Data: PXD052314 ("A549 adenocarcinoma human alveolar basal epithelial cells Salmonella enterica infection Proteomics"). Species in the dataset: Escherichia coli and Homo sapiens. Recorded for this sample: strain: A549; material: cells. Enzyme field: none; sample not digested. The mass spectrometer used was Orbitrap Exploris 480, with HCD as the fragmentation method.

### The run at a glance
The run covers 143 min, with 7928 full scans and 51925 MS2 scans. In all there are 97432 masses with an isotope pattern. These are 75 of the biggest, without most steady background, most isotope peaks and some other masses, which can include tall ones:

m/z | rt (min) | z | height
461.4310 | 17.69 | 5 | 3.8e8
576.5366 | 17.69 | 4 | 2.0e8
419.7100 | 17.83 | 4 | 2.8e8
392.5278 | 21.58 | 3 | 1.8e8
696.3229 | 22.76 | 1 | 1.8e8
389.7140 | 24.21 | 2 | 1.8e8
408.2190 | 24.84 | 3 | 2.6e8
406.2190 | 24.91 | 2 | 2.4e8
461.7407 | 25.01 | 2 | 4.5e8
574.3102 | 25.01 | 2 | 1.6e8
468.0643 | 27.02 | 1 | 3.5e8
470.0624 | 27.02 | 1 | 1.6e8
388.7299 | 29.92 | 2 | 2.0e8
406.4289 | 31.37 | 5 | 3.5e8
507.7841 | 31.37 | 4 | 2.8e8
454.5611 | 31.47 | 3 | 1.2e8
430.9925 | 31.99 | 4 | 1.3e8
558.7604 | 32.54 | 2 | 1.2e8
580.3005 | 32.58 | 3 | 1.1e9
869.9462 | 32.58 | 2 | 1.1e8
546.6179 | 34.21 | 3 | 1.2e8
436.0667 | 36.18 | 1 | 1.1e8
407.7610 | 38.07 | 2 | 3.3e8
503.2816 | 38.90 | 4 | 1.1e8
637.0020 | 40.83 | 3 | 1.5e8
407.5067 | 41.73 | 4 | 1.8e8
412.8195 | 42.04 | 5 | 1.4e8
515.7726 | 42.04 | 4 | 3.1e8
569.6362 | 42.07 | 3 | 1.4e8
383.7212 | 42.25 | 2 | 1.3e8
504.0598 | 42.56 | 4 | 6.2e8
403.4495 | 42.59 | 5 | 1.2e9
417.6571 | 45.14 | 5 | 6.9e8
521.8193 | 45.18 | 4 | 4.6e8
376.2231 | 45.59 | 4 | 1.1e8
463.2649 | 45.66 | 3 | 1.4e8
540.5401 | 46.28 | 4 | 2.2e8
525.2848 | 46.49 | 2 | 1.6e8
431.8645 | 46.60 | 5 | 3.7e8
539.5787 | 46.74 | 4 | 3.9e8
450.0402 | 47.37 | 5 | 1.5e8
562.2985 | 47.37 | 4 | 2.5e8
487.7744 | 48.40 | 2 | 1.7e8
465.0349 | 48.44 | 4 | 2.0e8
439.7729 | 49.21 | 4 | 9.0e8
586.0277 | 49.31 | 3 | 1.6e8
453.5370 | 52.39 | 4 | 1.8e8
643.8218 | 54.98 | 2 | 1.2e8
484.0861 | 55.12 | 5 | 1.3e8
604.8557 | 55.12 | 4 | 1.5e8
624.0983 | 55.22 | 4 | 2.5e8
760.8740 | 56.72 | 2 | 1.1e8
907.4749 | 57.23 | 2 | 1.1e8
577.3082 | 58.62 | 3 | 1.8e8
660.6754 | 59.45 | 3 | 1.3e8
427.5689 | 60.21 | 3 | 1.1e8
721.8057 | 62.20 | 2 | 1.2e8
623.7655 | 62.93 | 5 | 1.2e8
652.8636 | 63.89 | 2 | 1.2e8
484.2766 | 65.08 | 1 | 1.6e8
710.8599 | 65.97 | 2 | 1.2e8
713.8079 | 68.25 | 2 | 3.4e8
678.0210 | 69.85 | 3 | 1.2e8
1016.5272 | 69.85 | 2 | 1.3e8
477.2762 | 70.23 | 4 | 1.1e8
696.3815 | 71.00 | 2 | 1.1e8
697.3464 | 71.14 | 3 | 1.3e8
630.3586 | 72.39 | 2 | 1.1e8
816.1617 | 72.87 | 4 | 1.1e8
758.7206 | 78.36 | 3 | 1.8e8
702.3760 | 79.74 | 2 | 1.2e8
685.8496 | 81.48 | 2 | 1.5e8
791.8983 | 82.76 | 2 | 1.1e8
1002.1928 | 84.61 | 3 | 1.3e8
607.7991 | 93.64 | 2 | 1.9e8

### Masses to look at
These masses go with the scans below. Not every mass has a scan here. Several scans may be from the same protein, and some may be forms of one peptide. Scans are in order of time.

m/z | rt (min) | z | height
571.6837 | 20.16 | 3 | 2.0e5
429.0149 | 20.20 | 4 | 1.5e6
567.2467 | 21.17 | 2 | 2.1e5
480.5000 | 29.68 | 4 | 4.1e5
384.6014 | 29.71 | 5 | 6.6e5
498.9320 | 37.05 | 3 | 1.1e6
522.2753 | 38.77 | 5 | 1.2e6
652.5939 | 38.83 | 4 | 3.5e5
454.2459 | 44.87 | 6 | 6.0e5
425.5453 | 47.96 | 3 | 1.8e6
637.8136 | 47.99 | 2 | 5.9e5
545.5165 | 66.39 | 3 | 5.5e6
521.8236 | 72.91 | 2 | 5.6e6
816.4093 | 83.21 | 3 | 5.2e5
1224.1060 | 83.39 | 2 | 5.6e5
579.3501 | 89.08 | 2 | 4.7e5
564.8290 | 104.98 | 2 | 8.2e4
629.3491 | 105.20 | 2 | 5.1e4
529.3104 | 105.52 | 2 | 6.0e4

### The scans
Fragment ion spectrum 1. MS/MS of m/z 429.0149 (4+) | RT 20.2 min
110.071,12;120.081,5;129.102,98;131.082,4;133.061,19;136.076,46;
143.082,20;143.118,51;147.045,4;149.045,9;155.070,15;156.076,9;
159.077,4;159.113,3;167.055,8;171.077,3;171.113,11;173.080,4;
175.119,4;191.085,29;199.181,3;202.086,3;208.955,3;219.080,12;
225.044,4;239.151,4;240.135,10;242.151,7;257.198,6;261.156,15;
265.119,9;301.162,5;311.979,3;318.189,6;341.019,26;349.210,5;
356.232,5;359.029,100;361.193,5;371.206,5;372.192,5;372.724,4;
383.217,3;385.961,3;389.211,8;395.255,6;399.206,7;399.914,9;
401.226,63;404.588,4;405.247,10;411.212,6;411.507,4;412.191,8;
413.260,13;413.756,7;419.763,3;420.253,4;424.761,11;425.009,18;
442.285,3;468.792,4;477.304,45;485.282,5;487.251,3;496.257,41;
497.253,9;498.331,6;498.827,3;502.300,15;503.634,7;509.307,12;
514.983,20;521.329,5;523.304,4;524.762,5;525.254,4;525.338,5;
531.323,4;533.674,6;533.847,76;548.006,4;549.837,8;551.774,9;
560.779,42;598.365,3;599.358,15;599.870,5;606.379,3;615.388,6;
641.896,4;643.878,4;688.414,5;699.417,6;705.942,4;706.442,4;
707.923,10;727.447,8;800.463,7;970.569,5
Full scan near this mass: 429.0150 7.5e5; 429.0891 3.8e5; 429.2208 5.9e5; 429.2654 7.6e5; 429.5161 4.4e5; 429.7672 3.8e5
Peptide: AVKKLQNSTKILQKN 0.99
Source protein: Alanyl-tRNA editing protein Aarsd1 (AARSD1, Q9BTE6)
Peak assignments: 143.12: a2 | 514.98: y13(3+) | 133.06: y1 | 425.01: precursor-NH3(4+) M+1 | 502.30: y4 | 261.16: y2 | 171.11: b2 | 424.76: precursor-NH3(4+) | 707.92: y12(2+) | 389.21: y3 | 549.84: b10(2+) | 615.39: y5 | 699.42: y12-NH3(2+) | 372.19: y3-NH3 | 371.21: y3-H2O | 970.57: b9 | 404.59: b11(3+) | 523.30: y9(2+) | 643.88: y11(2+) | 131.08: y2(2+) | 548.01: y14(3+) | 606.38: b11(2+) | 442.29: b12(3+)

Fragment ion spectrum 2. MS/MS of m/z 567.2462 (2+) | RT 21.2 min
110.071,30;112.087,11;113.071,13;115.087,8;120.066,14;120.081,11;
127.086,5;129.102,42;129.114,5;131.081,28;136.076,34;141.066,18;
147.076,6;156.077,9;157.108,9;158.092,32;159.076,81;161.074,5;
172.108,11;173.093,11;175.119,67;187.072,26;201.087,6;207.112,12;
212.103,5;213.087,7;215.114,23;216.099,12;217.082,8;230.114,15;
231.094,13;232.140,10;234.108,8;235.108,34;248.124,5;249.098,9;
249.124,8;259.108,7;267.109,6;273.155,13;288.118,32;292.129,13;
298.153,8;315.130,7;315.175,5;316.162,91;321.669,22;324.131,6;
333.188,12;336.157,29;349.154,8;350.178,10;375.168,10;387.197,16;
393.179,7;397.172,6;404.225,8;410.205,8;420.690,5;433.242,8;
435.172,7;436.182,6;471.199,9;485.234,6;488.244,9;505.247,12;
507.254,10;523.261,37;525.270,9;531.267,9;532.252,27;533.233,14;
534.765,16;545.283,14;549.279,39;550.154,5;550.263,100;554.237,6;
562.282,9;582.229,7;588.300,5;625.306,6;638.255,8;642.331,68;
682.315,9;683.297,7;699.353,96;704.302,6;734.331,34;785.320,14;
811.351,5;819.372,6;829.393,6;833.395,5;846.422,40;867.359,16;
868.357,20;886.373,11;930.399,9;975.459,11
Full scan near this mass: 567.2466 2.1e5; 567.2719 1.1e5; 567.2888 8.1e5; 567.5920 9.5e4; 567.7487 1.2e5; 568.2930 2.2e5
Peptide: GEQADHFTQT 0.95
Source protein: Alanyl-tRNA editing protein Aarsd1 (AARSD1, Q9BTE6)
Peak assignments: 159.08: a2 | 110.07: imm(H) | 187.07: b2 | 868.36: b8-H2O | 230.11: y2-H2O | 120.07: y1 | 785.32: b7 | 231.09: y2-NH3 | 886.37: b8 | 120.08: imm(F) | 930.40: y8-NH3 | 638.26: b6 | 435.17: b8-NH3(2+) | 315.13: b3 | 819.37: y7 | 248.12: y2

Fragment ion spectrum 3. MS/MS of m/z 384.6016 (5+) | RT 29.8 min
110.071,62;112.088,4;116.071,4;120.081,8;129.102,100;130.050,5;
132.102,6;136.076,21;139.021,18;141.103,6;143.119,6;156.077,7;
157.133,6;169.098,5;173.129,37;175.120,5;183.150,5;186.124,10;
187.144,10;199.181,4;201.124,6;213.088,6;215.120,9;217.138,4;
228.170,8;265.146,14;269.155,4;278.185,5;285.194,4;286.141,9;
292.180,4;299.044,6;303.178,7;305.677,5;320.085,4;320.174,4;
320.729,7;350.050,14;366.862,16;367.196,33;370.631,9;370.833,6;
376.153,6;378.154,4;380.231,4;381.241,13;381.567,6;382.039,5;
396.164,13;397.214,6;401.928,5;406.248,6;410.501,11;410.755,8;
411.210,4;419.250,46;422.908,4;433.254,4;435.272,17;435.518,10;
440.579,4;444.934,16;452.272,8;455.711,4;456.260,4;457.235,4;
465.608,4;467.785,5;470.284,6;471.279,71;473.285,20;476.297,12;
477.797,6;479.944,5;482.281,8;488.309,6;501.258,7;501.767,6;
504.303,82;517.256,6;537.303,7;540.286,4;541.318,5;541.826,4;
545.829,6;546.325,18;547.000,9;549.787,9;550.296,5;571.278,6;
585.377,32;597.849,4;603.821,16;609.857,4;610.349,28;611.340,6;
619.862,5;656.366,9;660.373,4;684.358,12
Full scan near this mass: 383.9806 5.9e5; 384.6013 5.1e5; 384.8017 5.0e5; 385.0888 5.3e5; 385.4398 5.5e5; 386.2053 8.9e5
Peptide: RYHNLHPDYIHGRLQ 0.98
Source protein: DNA excision repair protein ERCC-1 (ERCC1, P07992)
Peak assignments: 110.07: imm(H) | 610.35: y5 | 136.08: imm(Y) | 473.29: y4 | 366.86: y9(3+) | 684.36: b5 | 286.14: b4(2+) | 549.79: y9(2+) | 656.37: a5 | 501.26: y8(2+) | 517.26: b8(2+) | 571.28: b4 | 305.68: y5(2+) | 130.05: y1-NH3 | 320.17: b2 | 112.09: imm(R-NH3) | 411.21: b6(2+) | 292.18: a2 | 457.24: b3 | 456.26: y4-NH3

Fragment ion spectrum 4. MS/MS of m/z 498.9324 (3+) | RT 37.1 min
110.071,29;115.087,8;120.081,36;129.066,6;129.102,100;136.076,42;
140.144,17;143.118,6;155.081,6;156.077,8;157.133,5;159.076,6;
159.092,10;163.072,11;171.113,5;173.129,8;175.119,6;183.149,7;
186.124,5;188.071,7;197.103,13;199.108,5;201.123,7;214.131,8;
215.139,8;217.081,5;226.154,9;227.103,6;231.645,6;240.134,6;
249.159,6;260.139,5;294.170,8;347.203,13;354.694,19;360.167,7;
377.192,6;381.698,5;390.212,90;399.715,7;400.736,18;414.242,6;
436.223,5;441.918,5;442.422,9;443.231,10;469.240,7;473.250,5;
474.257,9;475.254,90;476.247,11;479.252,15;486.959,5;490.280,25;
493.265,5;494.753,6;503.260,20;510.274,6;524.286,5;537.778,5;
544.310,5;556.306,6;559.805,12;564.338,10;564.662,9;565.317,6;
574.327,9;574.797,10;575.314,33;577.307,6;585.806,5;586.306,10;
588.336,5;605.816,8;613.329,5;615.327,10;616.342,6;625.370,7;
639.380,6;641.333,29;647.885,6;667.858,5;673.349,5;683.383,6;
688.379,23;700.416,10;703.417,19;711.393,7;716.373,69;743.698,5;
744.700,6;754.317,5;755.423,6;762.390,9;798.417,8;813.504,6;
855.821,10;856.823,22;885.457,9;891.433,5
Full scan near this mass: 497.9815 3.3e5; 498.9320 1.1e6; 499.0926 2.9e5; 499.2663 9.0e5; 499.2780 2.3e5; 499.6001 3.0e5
Peptide: GRYLPEFRETRA 0.99
Source protein: Uroporphyrinogen decarboxylase (UROD, P06132)
Peak assignments: 390.21: y6(2+) | 716.37: b6 | 136.08: imm(Y) | 120.08: imm(F) | 641.33: y10(2+) | 490.28: b4 | 688.38: a6 | 503.26: y8(2+) | 197.10: b2-NH3 | 347.20: y3 | 559.81: y9(2+) | 476.25: y4 | 574.80: b9(2+) | 615.33: y5-NH3 | 762.39: y6-NH3 | 214.13: b2 | 294.17: b5(2+) | 360.17: b3-NH3 | 494.75: y8-NH3(2+) | 377.19: b3 | 510.27: b8(2+) | 473.25: b4-NH3 | 891.43: y7-NH3 | 381.70: y6-NH3(2+)

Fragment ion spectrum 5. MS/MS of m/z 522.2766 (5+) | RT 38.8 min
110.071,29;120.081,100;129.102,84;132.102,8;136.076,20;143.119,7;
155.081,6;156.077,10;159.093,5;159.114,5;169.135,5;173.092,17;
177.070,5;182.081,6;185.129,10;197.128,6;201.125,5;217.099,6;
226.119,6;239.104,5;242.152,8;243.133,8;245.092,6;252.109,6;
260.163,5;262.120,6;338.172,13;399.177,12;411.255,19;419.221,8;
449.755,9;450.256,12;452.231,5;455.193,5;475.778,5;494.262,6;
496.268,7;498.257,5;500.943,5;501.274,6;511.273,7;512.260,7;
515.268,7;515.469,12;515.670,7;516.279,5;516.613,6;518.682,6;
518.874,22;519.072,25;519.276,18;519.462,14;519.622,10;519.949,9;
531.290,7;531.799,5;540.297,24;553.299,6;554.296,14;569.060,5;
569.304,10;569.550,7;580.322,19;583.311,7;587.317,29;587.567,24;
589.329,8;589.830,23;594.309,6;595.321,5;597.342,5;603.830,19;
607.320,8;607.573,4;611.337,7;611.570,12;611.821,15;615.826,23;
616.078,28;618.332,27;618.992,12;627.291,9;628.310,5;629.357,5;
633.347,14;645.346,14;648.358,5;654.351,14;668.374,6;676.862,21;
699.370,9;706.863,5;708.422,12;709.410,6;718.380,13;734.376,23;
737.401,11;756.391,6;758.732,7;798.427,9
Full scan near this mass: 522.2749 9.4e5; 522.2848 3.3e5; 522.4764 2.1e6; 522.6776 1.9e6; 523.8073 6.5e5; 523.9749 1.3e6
Peptide: FNHIDKSGLKDSSVEELKKRYGG 0.99
Source protein: RNA polymerase II-associated protein 3 (RPAP3, Q9H6T3)
Peak assignments: 120.08: imm(F) | 110.07: imm(H) | 618.33: y17(3+) | 519.07: precursor-NH3(5+) M+1 | 540.30: y9(2+) | 589.83: y10(2+) | 734.38: y13(2+) | 518.87: precursor-NH3(5+) | 676.86: y12(2+) | 136.08: imm(Y) | 580.32: y5 | 411.26: y7(2+) | 519.28: precursor-NH3(5+) M+2 | 633.35: y11(2+) | 708.42: y6 | 399.18: b3 | 627.29: b5 | 699.37: y19(3+) | 798.43: y14(2+) | 589.33: y16(3+) | 419.22: b11(3+) | 512.26: b4 | 531.29: y9-H2O(2+) | 518.68: precursor-H2O(5+) | 262.12: b2 | 245.09: b2-NH3 | 756.39: b14-NH3(2+) | 498.26: b9-NH3(2+) | 452.23: y4 | 475.78: y8(2+)

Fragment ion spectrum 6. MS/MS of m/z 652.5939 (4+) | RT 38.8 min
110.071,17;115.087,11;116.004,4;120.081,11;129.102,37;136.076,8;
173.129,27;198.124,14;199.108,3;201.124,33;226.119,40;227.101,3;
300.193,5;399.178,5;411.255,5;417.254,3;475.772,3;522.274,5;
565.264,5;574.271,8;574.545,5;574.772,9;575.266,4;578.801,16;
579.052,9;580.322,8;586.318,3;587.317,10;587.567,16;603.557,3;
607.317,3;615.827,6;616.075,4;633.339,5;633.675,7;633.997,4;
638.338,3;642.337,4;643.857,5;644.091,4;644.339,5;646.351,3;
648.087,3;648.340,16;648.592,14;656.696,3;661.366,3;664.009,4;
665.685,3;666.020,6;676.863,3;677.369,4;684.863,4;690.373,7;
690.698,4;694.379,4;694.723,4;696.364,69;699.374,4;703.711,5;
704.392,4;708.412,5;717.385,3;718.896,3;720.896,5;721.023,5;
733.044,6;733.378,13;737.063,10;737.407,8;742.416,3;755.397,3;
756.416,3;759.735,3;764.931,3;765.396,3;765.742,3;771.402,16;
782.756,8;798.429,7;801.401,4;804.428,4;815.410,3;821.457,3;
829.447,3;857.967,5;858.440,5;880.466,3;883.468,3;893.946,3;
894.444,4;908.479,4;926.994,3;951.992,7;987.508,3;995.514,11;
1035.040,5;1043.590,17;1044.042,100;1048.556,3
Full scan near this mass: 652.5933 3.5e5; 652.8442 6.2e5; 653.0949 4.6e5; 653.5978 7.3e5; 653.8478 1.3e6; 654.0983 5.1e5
The same neutral mass as scan 5, at another charge and at about the same time. The peaks in common include that scan's y5, y6, y7(2+), y8(2+), y11(2+), y12(2+), y14(2+) and y19(3+).
Peptide: FNHIDKSGLKDSSVEELKKRYGG 0.99
Source protein: RNA polymerase II-associated protein 3 (RPAP3, Q9H6T3)
Peak assignments: 110.07: imm(H) | 587.57: y21(4+) M+1 | 648.34: precursor-NH3(4+) | 771.40: b20(3+) | 648.59: precursor-NH3(4+) M+1 | 120.08: imm(F) | 995.51: b9-NH3 | 587.32: y21(4+) | 737.06: y20(3+) | 136.08: imm(Y) | 782.76: y21(3+) | 580.32: y5 | 798.43: y14(2+) | 615.83: y22(4+) | 399.18: b3 | 708.41: y6 | 411.26: y7(2+) | 633.34: y11(2+) | 616.08: y22(4+) M+1 | 634.00: b17(3+) | 677.37: y12(2+) M+1 | 699.37: y19(3+) | 894.44: b16(2+) M+1 | 755.40: b6 | 1048.56: y19(2+) | 926.99: y17(2+) | 893.95: b16(2+) | 883.47: y16(2+) | 676.86: y12(2+) | 648.09: precursor-H2O(4+) | 475.77: y8(2+)

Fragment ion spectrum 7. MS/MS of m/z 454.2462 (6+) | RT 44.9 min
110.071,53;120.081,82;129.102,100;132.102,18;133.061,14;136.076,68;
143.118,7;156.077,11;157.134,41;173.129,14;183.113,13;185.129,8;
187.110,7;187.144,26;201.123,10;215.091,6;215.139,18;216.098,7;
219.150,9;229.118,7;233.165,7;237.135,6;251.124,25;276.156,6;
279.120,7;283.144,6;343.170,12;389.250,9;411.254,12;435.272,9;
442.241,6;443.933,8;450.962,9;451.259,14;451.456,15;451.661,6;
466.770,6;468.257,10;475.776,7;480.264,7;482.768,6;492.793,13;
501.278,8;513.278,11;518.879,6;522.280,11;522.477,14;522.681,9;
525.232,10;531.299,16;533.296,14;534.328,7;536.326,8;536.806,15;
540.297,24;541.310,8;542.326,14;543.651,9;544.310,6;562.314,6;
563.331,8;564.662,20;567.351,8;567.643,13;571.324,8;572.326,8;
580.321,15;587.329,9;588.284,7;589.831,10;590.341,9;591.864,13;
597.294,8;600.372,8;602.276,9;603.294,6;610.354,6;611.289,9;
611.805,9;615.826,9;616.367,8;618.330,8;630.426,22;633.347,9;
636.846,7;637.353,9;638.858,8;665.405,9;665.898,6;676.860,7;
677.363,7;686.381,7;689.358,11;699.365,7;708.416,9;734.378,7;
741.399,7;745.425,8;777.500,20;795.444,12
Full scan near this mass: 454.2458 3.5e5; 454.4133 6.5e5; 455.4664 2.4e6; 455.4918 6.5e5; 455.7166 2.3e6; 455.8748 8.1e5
Relative to scan 5, this peptide measures about 113.09 Da heavier. The peaks in common include scan 5's y7(2+), y8(2+), y9(2+), y10(2+), y11(2+), y12(2+), y13(2+) and y17(3+).
Peptide: LFNHIDKSGLKDSSVEELKKRYGG 0.99
Source protein: RNA polymerase II-associated protein 3 (RPAP3, Q9H6T3)
Peak assignments: 120.08: imm(F) | 136.08: imm(Y) | 110.07: imm(H) | 540.30: y9(2+) | 580.32: y5 | 133.06: y2 | 411.25: y7(2+) | 589.83: y10(2+) | 708.42: y6 | 633.35: y11(2+) | 618.33: y17(3+) | 475.78: y8(2+) | 677.36: y12(2+) M+1 | 734.38: y13(2+) | 233.17: a2 | 676.86: y12(2+) | 466.77: y8-H2O(2+)

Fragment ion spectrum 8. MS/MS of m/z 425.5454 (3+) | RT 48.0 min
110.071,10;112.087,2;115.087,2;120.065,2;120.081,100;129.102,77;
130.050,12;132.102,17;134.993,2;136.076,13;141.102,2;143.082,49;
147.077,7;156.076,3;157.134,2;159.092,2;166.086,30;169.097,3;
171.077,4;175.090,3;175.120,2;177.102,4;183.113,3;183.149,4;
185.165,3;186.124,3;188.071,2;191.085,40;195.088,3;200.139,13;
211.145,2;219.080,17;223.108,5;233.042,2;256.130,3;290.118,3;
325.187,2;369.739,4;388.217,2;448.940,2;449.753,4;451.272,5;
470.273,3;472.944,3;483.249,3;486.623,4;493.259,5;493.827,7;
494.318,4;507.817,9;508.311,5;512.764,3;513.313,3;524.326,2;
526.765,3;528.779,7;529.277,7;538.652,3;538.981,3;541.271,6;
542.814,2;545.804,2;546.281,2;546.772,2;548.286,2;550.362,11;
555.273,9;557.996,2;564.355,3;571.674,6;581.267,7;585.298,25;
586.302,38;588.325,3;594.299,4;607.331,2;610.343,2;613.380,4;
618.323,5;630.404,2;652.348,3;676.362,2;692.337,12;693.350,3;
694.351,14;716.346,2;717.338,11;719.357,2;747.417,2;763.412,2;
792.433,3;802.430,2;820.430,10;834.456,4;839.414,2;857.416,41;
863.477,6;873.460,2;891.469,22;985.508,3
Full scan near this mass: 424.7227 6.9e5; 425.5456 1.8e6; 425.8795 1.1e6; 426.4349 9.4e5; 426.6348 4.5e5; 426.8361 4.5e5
Peptide: SMAKYLRDSGF 0.99
Source protein: Profilin-2 (PFN2, P35080)
Peak assignments: 120.08: imm(F) | 857.42: y7 | 191.09: a2 | 166.09: y1 | 585.30: y10-H2O(2+) | 219.08: b2 | 694.35: b6 | 136.08: imm(Y) | 555.27: b10(2+) | 529.28: y9(2+) M+1 | 581.27: b5 | 528.78: y9(2+) | 223.11: y2 | 493.26: y8(2+) | 594.30: y10(2+) | 526.77: b9(2+) | 483.25: b8(2+) | 290.12: b3 | 985.51: y8 | 839.41: y7-H2O | 112.09: imm(R-NH3) | 548.29: int. YLRD

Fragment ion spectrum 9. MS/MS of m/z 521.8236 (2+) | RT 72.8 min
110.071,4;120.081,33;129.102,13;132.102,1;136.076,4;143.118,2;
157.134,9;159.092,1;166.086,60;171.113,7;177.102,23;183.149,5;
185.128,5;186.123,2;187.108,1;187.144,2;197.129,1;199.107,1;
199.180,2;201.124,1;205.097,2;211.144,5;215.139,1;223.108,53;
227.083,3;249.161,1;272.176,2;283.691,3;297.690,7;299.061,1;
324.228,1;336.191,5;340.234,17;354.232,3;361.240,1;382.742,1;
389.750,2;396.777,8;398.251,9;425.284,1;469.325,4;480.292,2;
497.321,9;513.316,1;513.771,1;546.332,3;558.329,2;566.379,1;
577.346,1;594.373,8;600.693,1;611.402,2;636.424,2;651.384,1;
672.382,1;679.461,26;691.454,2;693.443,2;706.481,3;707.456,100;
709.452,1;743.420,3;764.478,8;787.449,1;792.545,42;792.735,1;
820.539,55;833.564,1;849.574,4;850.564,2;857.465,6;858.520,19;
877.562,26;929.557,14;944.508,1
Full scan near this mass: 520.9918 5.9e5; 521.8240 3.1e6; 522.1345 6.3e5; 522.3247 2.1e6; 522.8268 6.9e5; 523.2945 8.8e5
Peptide: LAGRVPLIGF 0.99
Source protein: Uroporphyrinogen decarboxylase (UROD, P06132)
Peak assignments: 707.46: b7 | 166.09: y1 | 820.54: b8 | 223.11: y2 | 792.55: a8 | 120.08: imm(F) | 679.46: a7 | 877.56: b9 | 858.52: y8 | 929.56: y9 | 497.32: b5 | 157.13: a2 | 398.25: b4 | 594.37: b6 | 297.69: b6(2+) | 171.11: int. IG | 211.14: int. PL | 336.19: y3 | 185.13: b2 | 183.15: int. PL-CO | 469.33: a5 | 354.23: b7(2+) | 546.33: y5 | 480.29: b5-NH3 | 143.12: int. IG-CO | 205.10: y2-H2O | 324.23: int. PLI | 249.16: b5(2+) | 197.13: int. VP | 577.35: b6-NH3 | 566.38: a6 | 513.32: precursor-NH3(2+)

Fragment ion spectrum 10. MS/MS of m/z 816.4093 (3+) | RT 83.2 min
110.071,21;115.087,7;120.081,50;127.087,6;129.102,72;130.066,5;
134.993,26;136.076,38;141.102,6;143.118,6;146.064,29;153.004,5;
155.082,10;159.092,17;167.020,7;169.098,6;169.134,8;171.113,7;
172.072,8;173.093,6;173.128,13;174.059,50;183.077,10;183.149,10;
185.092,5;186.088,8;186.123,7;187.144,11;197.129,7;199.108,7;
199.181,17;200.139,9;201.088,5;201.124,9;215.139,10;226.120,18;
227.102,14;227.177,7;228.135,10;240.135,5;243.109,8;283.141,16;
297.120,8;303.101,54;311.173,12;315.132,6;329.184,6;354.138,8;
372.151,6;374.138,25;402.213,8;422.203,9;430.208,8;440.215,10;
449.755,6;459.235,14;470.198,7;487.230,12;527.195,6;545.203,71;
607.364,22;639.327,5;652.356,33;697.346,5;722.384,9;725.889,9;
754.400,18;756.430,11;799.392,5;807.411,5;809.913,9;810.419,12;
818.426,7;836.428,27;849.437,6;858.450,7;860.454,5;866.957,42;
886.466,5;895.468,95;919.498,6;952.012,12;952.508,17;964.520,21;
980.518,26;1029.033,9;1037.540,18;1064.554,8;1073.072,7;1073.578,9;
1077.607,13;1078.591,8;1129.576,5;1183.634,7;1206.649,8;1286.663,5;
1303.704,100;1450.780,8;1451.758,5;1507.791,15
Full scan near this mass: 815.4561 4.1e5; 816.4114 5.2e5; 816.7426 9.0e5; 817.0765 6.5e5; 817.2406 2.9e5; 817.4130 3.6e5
Peptide: [Acetyl]-MEANGLGPQGFPELKNDTFLRA 0.99
Source protein: Uroporphyrinogen decarboxylase (UROD, P06132)
Peak assignments: 1303.70: y11 | 895.47: y16(2+) | 545.20: b5 | 303.10: b2 | 120.08: imm(F) | 174.06: b1 | 866.96: y15(2+) | 652.36: y11(2+) | 146.06: a1 | 836.43: y7 | 980.52: y18(2+) | 374.14: b3 | 964.52: y8 | 754.40: y13(2+) | 1037.54: y19(2+) | 226.12: int. PQ | 952.51: y17(2+) M+1 | 283.14: int. GPQ | 1507.79: y13 | 227.10: int. PE | 1077.61: y9 | 952.01: y17(2+) | 810.42: y14-NH3(2+) M+1 | 228.14: int. GLG | 155.08: int. GP | 183.08: int. EA-H2O | 1029.03: y19-NH3(2+) | 809.91: y14-NH3(2+) | 722.38: y6 | 725.89: y12(2+) | 1450.78: y12 | 297.12: int. EAN-H2O | 1064.55: y20-NH3(2+) | 430.21: int. PQGF | 172.07: int. NG | 186.09: int. AN | 243.11: int. ANG | 1206.65: y10 | 818.43: y14(2+) | 199.11: int. PE-CO | 171.11: int. GL | 858.45: y15-NH3(2+) | 315.13: int. EAN | 372.15: int. EANG | 173.09: int. EA-CO | 143.12: int. GL-CO | 527.20: b5-H2O | 127.09: int. GP-CO | 886.47: y16-H2O(2+) | 201.09: int. EA

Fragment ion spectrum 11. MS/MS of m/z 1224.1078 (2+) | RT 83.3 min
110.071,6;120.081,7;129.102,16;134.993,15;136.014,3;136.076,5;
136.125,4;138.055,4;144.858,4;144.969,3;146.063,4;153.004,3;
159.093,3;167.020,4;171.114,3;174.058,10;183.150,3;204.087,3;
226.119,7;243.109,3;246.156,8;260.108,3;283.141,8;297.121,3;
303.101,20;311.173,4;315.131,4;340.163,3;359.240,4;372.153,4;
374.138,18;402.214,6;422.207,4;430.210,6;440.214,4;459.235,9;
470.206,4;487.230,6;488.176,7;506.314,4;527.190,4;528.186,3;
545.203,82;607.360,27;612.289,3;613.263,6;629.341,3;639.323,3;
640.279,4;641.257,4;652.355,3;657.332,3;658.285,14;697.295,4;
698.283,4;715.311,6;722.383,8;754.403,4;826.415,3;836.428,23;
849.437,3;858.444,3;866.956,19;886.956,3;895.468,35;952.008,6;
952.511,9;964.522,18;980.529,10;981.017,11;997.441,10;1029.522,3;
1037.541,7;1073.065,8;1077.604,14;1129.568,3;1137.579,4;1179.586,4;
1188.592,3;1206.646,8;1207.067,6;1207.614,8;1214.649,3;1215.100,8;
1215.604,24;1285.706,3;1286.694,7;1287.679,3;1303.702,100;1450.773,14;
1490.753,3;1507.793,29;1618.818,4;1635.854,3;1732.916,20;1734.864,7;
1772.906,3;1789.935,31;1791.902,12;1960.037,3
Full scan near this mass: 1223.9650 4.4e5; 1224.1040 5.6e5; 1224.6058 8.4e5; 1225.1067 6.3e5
The same neutral mass as scan 10, in a different charge state and at about the same time. The peaks in common include that scan's y12, y13, y13(2+), y15(2+), y16(2+), y17(2+), y18(2+) and y19(2+).
Peptide: [Acetyl]-MEANGLGPQGFPELKNDTFLRA 0.99
Source protein: Uroporphyrinogen decarboxylase (UROD, P06132)
Peak assignments: 1303.70: y11 | 545.20: b5 | 895.47: y16(2+) | 1789.94: y16 | 1507.79: y13 | 607.36: y5 | 1215.60: precursor-NH3(2+) | 836.43: y7 | 303.10: b2 | 1732.92: y15 | 866.96: y15(2+) | 374.14: b3 | 964.52: y8 | 1450.77: y12 | 1077.60: y9 | 658.29: b6 | 174.06: b1 | 997.44: b10 | 980.53: y18(2+) | 952.51: y17(2+) M+1 | 283.14: int. GPQ | 722.38: y6 | 1206.65: y10 | 246.16: y2 | 1215.10: precursor-H2O(2+) | 1073.07: y20(2+) | 488.18: b4 | 226.12: int. PQ | 1037.54: y19(2+) | 120.08: imm(F) | 952.01: y17(2+) | 715.31: b7 | 430.21: int. PQGF | 506.31: y4 | 697.30: b7-H2O | 641.26: b6-NH3 | 1137.58: y21(2+) | 315.13: int. EAN | 372.15: int. EANG | 527.19: b5-H2O | 359.24: y3 | 1618.82: y14-NH3 | 698.28: b7-NH3 | 1179.59: b21(2+) | 754.40: y13(2+) | 640.28: b6-H2O | 146.06: a1 | 1285.71: y11-H2O | 340.16: int. GPQG | 652.36: y11(2+) | 886.96: y16-NH3(2+) | 297.12: int. EAN-H2O | 243.11: int. ANG | 1490.75: y13-NH3 | 1960.04: y18 | 1635.85: y14 | 171.11: int. GL | 858.44: y15-NH3(2+) | 1772.91: y16-NH3

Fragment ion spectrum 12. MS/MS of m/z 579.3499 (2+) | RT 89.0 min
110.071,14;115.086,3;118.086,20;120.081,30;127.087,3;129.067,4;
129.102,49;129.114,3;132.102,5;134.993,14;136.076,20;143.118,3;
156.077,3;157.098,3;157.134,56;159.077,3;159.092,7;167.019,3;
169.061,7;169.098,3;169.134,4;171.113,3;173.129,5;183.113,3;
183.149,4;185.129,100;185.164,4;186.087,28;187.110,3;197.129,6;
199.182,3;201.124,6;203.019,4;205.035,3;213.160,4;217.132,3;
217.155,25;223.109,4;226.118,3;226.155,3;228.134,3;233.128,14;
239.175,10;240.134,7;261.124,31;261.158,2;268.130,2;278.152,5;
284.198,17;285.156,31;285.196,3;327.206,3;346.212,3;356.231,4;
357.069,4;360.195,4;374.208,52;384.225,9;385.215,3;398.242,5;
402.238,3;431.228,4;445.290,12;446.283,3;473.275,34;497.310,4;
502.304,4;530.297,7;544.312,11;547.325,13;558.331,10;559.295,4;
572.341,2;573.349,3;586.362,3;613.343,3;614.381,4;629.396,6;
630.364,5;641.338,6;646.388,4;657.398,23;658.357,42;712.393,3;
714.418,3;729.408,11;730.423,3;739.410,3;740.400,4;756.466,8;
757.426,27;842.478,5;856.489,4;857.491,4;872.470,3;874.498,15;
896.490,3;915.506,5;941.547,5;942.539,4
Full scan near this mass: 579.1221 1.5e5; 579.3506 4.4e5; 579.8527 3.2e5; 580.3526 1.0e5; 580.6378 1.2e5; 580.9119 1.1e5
Peptide: ALVPYLVGQVV 0.99
Source protein: Uroporphyrinogen decarboxylase (UROD, P06132)
Peak assignments: 185.13: b2 | 157.13: a2 | 374.21: int. PYL | 658.36: int. PYLVGQ | 473.28: int. LVPY | 285.16: int. VGQ | 217.16: y2 | 657.40: b6 | 118.09: y1 | 136.08: imm(Y) | 284.20: b3 | 874.50: y8 | 544.31: b5 | 384.23: y4-H2O | 756.47: b7 | 530.30: int. PYLVG | 398.24: int. LVGQ | 941.55: b9 | 614.38: y6 | 402.24: y4

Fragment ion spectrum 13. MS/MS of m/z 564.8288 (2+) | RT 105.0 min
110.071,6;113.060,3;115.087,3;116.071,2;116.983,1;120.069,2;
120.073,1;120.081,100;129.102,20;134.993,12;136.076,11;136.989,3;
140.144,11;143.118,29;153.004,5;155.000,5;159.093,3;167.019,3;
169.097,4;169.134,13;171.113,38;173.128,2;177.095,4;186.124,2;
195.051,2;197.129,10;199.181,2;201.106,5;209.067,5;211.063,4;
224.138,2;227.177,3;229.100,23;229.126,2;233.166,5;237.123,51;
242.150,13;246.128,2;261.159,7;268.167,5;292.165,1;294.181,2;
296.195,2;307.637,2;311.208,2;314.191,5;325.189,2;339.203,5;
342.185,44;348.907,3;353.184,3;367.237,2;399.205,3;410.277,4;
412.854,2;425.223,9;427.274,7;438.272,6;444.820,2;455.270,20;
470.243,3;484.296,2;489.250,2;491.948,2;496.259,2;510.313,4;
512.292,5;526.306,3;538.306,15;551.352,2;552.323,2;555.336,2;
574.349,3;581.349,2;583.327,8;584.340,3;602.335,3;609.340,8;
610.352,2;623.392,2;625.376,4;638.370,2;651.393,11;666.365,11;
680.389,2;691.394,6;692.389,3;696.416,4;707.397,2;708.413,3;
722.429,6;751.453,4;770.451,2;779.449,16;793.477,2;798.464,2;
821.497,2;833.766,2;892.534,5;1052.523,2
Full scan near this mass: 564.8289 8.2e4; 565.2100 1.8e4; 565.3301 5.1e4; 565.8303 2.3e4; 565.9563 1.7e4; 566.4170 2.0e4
Peptide: GLAPVPMIIFA 0.95
Source protein: Uroporphyrinogen decarboxylase (UROD, P06132)
Peak assignments: 120.08: imm(F) | 237.12: y2 | 342.19: int. PMI | 171.11: b2 | 143.12: a2 | 455.27: int. PMII | 779.45: b8 | 538.31: int. PVPMI | 242.15: b3 | 666.37: b7 | 651.39: int. PVPMII | 425.22: int. PVPM | 438.27: b5 | 268.17: int. APV | 339.20: b4 | 892.53: b9 | 410.28: a5 | 751.45: a8 | 602.34: int. PMIIF | 311.21: a4 | 294.18: int. PVP | 224.14: b3-H2O | 638.37: a7

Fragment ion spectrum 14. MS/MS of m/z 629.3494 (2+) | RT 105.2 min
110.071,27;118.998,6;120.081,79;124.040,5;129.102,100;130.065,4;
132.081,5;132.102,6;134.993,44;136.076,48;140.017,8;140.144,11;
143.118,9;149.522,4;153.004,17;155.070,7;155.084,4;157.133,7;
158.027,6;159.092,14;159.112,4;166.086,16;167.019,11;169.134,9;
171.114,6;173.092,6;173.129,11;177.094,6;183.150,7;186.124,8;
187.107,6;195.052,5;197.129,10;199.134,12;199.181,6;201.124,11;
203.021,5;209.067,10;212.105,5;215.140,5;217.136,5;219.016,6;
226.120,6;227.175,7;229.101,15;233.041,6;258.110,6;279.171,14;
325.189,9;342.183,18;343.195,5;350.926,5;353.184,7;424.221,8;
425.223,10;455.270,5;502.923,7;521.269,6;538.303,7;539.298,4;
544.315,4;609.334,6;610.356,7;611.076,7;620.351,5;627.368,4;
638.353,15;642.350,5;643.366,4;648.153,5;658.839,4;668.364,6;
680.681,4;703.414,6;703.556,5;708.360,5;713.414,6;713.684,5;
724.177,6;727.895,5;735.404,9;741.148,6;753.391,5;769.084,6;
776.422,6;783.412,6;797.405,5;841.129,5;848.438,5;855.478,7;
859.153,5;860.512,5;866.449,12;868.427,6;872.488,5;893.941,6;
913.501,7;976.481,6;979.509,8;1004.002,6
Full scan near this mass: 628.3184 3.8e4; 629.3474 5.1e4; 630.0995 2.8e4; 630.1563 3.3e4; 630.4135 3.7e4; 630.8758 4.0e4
Peptide: EAGLAPVPMIIF 0.95
Source protein: Uroporphyrinogen decarboxylase (UROD, P06132)
Peak assignments: 120.08: imm(F) | 342.18: int. PMI | 166.09: y1 | 638.35: b7 | 279.17: y2 | 866.45: b9 | 425.22: int. PVPM | 735.40: b8 | 424.22: b5-H2O | 353.18: b4-H2O | 610.36: a7 | 173.09: a2 | 258.11: b3 | 521.27: b6-H2O | 455.27: int. PMII | 848.44: b9-H2O | 620.35: y5

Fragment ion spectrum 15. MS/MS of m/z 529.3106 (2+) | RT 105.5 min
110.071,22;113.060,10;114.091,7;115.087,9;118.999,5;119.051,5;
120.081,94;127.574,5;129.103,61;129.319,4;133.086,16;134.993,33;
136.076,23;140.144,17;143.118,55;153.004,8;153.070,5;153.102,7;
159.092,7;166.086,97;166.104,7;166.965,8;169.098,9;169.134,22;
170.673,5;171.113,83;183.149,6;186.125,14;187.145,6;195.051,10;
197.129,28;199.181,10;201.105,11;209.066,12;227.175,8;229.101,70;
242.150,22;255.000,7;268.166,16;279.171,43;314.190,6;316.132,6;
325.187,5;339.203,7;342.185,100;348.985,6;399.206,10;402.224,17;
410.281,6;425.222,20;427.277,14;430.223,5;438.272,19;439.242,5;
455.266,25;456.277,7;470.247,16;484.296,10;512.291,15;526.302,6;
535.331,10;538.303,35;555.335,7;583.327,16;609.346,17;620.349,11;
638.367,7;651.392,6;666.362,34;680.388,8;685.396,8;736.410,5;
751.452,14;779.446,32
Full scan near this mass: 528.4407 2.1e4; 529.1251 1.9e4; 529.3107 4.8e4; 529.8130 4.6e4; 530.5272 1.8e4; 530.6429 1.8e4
Against scan 13, the neutral mass is about 71.04 Da lighter. Recurring here: scan 13's b2, b3, b4, b5, b7 and b8. Shifted by that mass: that scan's y2 to 166.09 (y1 here).
Peptide: GLAPVPMIIF 0.99
Source protein: Uroporphyrinogen decarboxylase (UROD, P06132)
Peak assignments: 342.19: int. PMI | 166.09: y1 | 120.08: imm(F) | 171.11: b2 | 143.12: a2 | 279.17: y2 | 538.30: int. PVPMI | 666.36: b7 | 779.45: b8 | 455.27: int. PMII | 242.15: b3 | 425.22: int. PVPM | 438.27: b5 | 268.17: int. APV | 751.45: a8 | 620.35: y5 | 339.20: b4 | 638.37: a7 | 153.10: b2-H2O | 651.39: int. PVPMII

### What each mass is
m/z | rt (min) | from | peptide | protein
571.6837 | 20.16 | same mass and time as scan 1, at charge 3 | AVKKLQNSTKILQKN | AARSD1
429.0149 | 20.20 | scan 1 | AVKKLQNSTKILQKN | AARSD1
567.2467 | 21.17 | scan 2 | GEQADHFTQT | AARSD1
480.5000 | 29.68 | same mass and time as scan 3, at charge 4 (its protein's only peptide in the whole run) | RYHNLHPDYIHGRLQ | ERCC1 (rests on one peptide)
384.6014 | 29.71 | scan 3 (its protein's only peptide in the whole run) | RYHNLHPDYIHGRLQ | ERCC1 (rests on one peptide)
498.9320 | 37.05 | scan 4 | GRYLPEFRETRA | UROD
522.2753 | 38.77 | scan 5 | FNHIDKSGLKDSSVEELKKRYGG | RPAP3
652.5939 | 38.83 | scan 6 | FNHIDKSGLKDSSVEELKKRYGG | RPAP3
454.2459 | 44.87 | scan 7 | LFNHIDKSGLKDSSVEELKKRYGG | RPAP3
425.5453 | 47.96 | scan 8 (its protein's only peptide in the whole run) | SMAKYLRDSGF | PFN2 (rests on one peptide)
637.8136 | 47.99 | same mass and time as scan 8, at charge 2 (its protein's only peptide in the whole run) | SMAKYLRDSGF | PFN2 (rests on one peptide)
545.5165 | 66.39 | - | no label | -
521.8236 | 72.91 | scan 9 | LAGRVPLIGF | UROD
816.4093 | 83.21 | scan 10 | [Acetyl]-MEANGLGPQGFPELKNDTFLRA | UROD
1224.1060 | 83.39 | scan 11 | [Acetyl]-MEANGLGPQGFPELKNDTFLRA | UROD
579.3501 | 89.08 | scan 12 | ALVPYLVGQVV | UROD
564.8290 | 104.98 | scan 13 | GLAPVPMIIFA | UROD
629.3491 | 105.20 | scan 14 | EAGLAPVPMIIF | UROD
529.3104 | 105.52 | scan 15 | GLAPVPMIIF | UROD

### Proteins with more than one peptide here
- Scans 1 and 2: 2 peptides of Alanyl-tRNA editing protein Aarsd1 (AARSD1, Q9BTE6). These scans cover residues 76-85 and 274-288 of its 412 residues.
- Scans 4, 9, 10, 11, 12, 13, 14 and 15: 7 peptides of Uroporphyrinogen decarboxylase (UROD, P06132). These scans cover residues 1-22, 40-51, 145-154, 198-208 and 250-262 of its 367 residues.
- Scans 5, 6 and 7: 2 peptides of RNA polymerase II-associated protein 3 (RPAP3, Q9H6T3). These scans cover residues 642-665 of its 665 residues.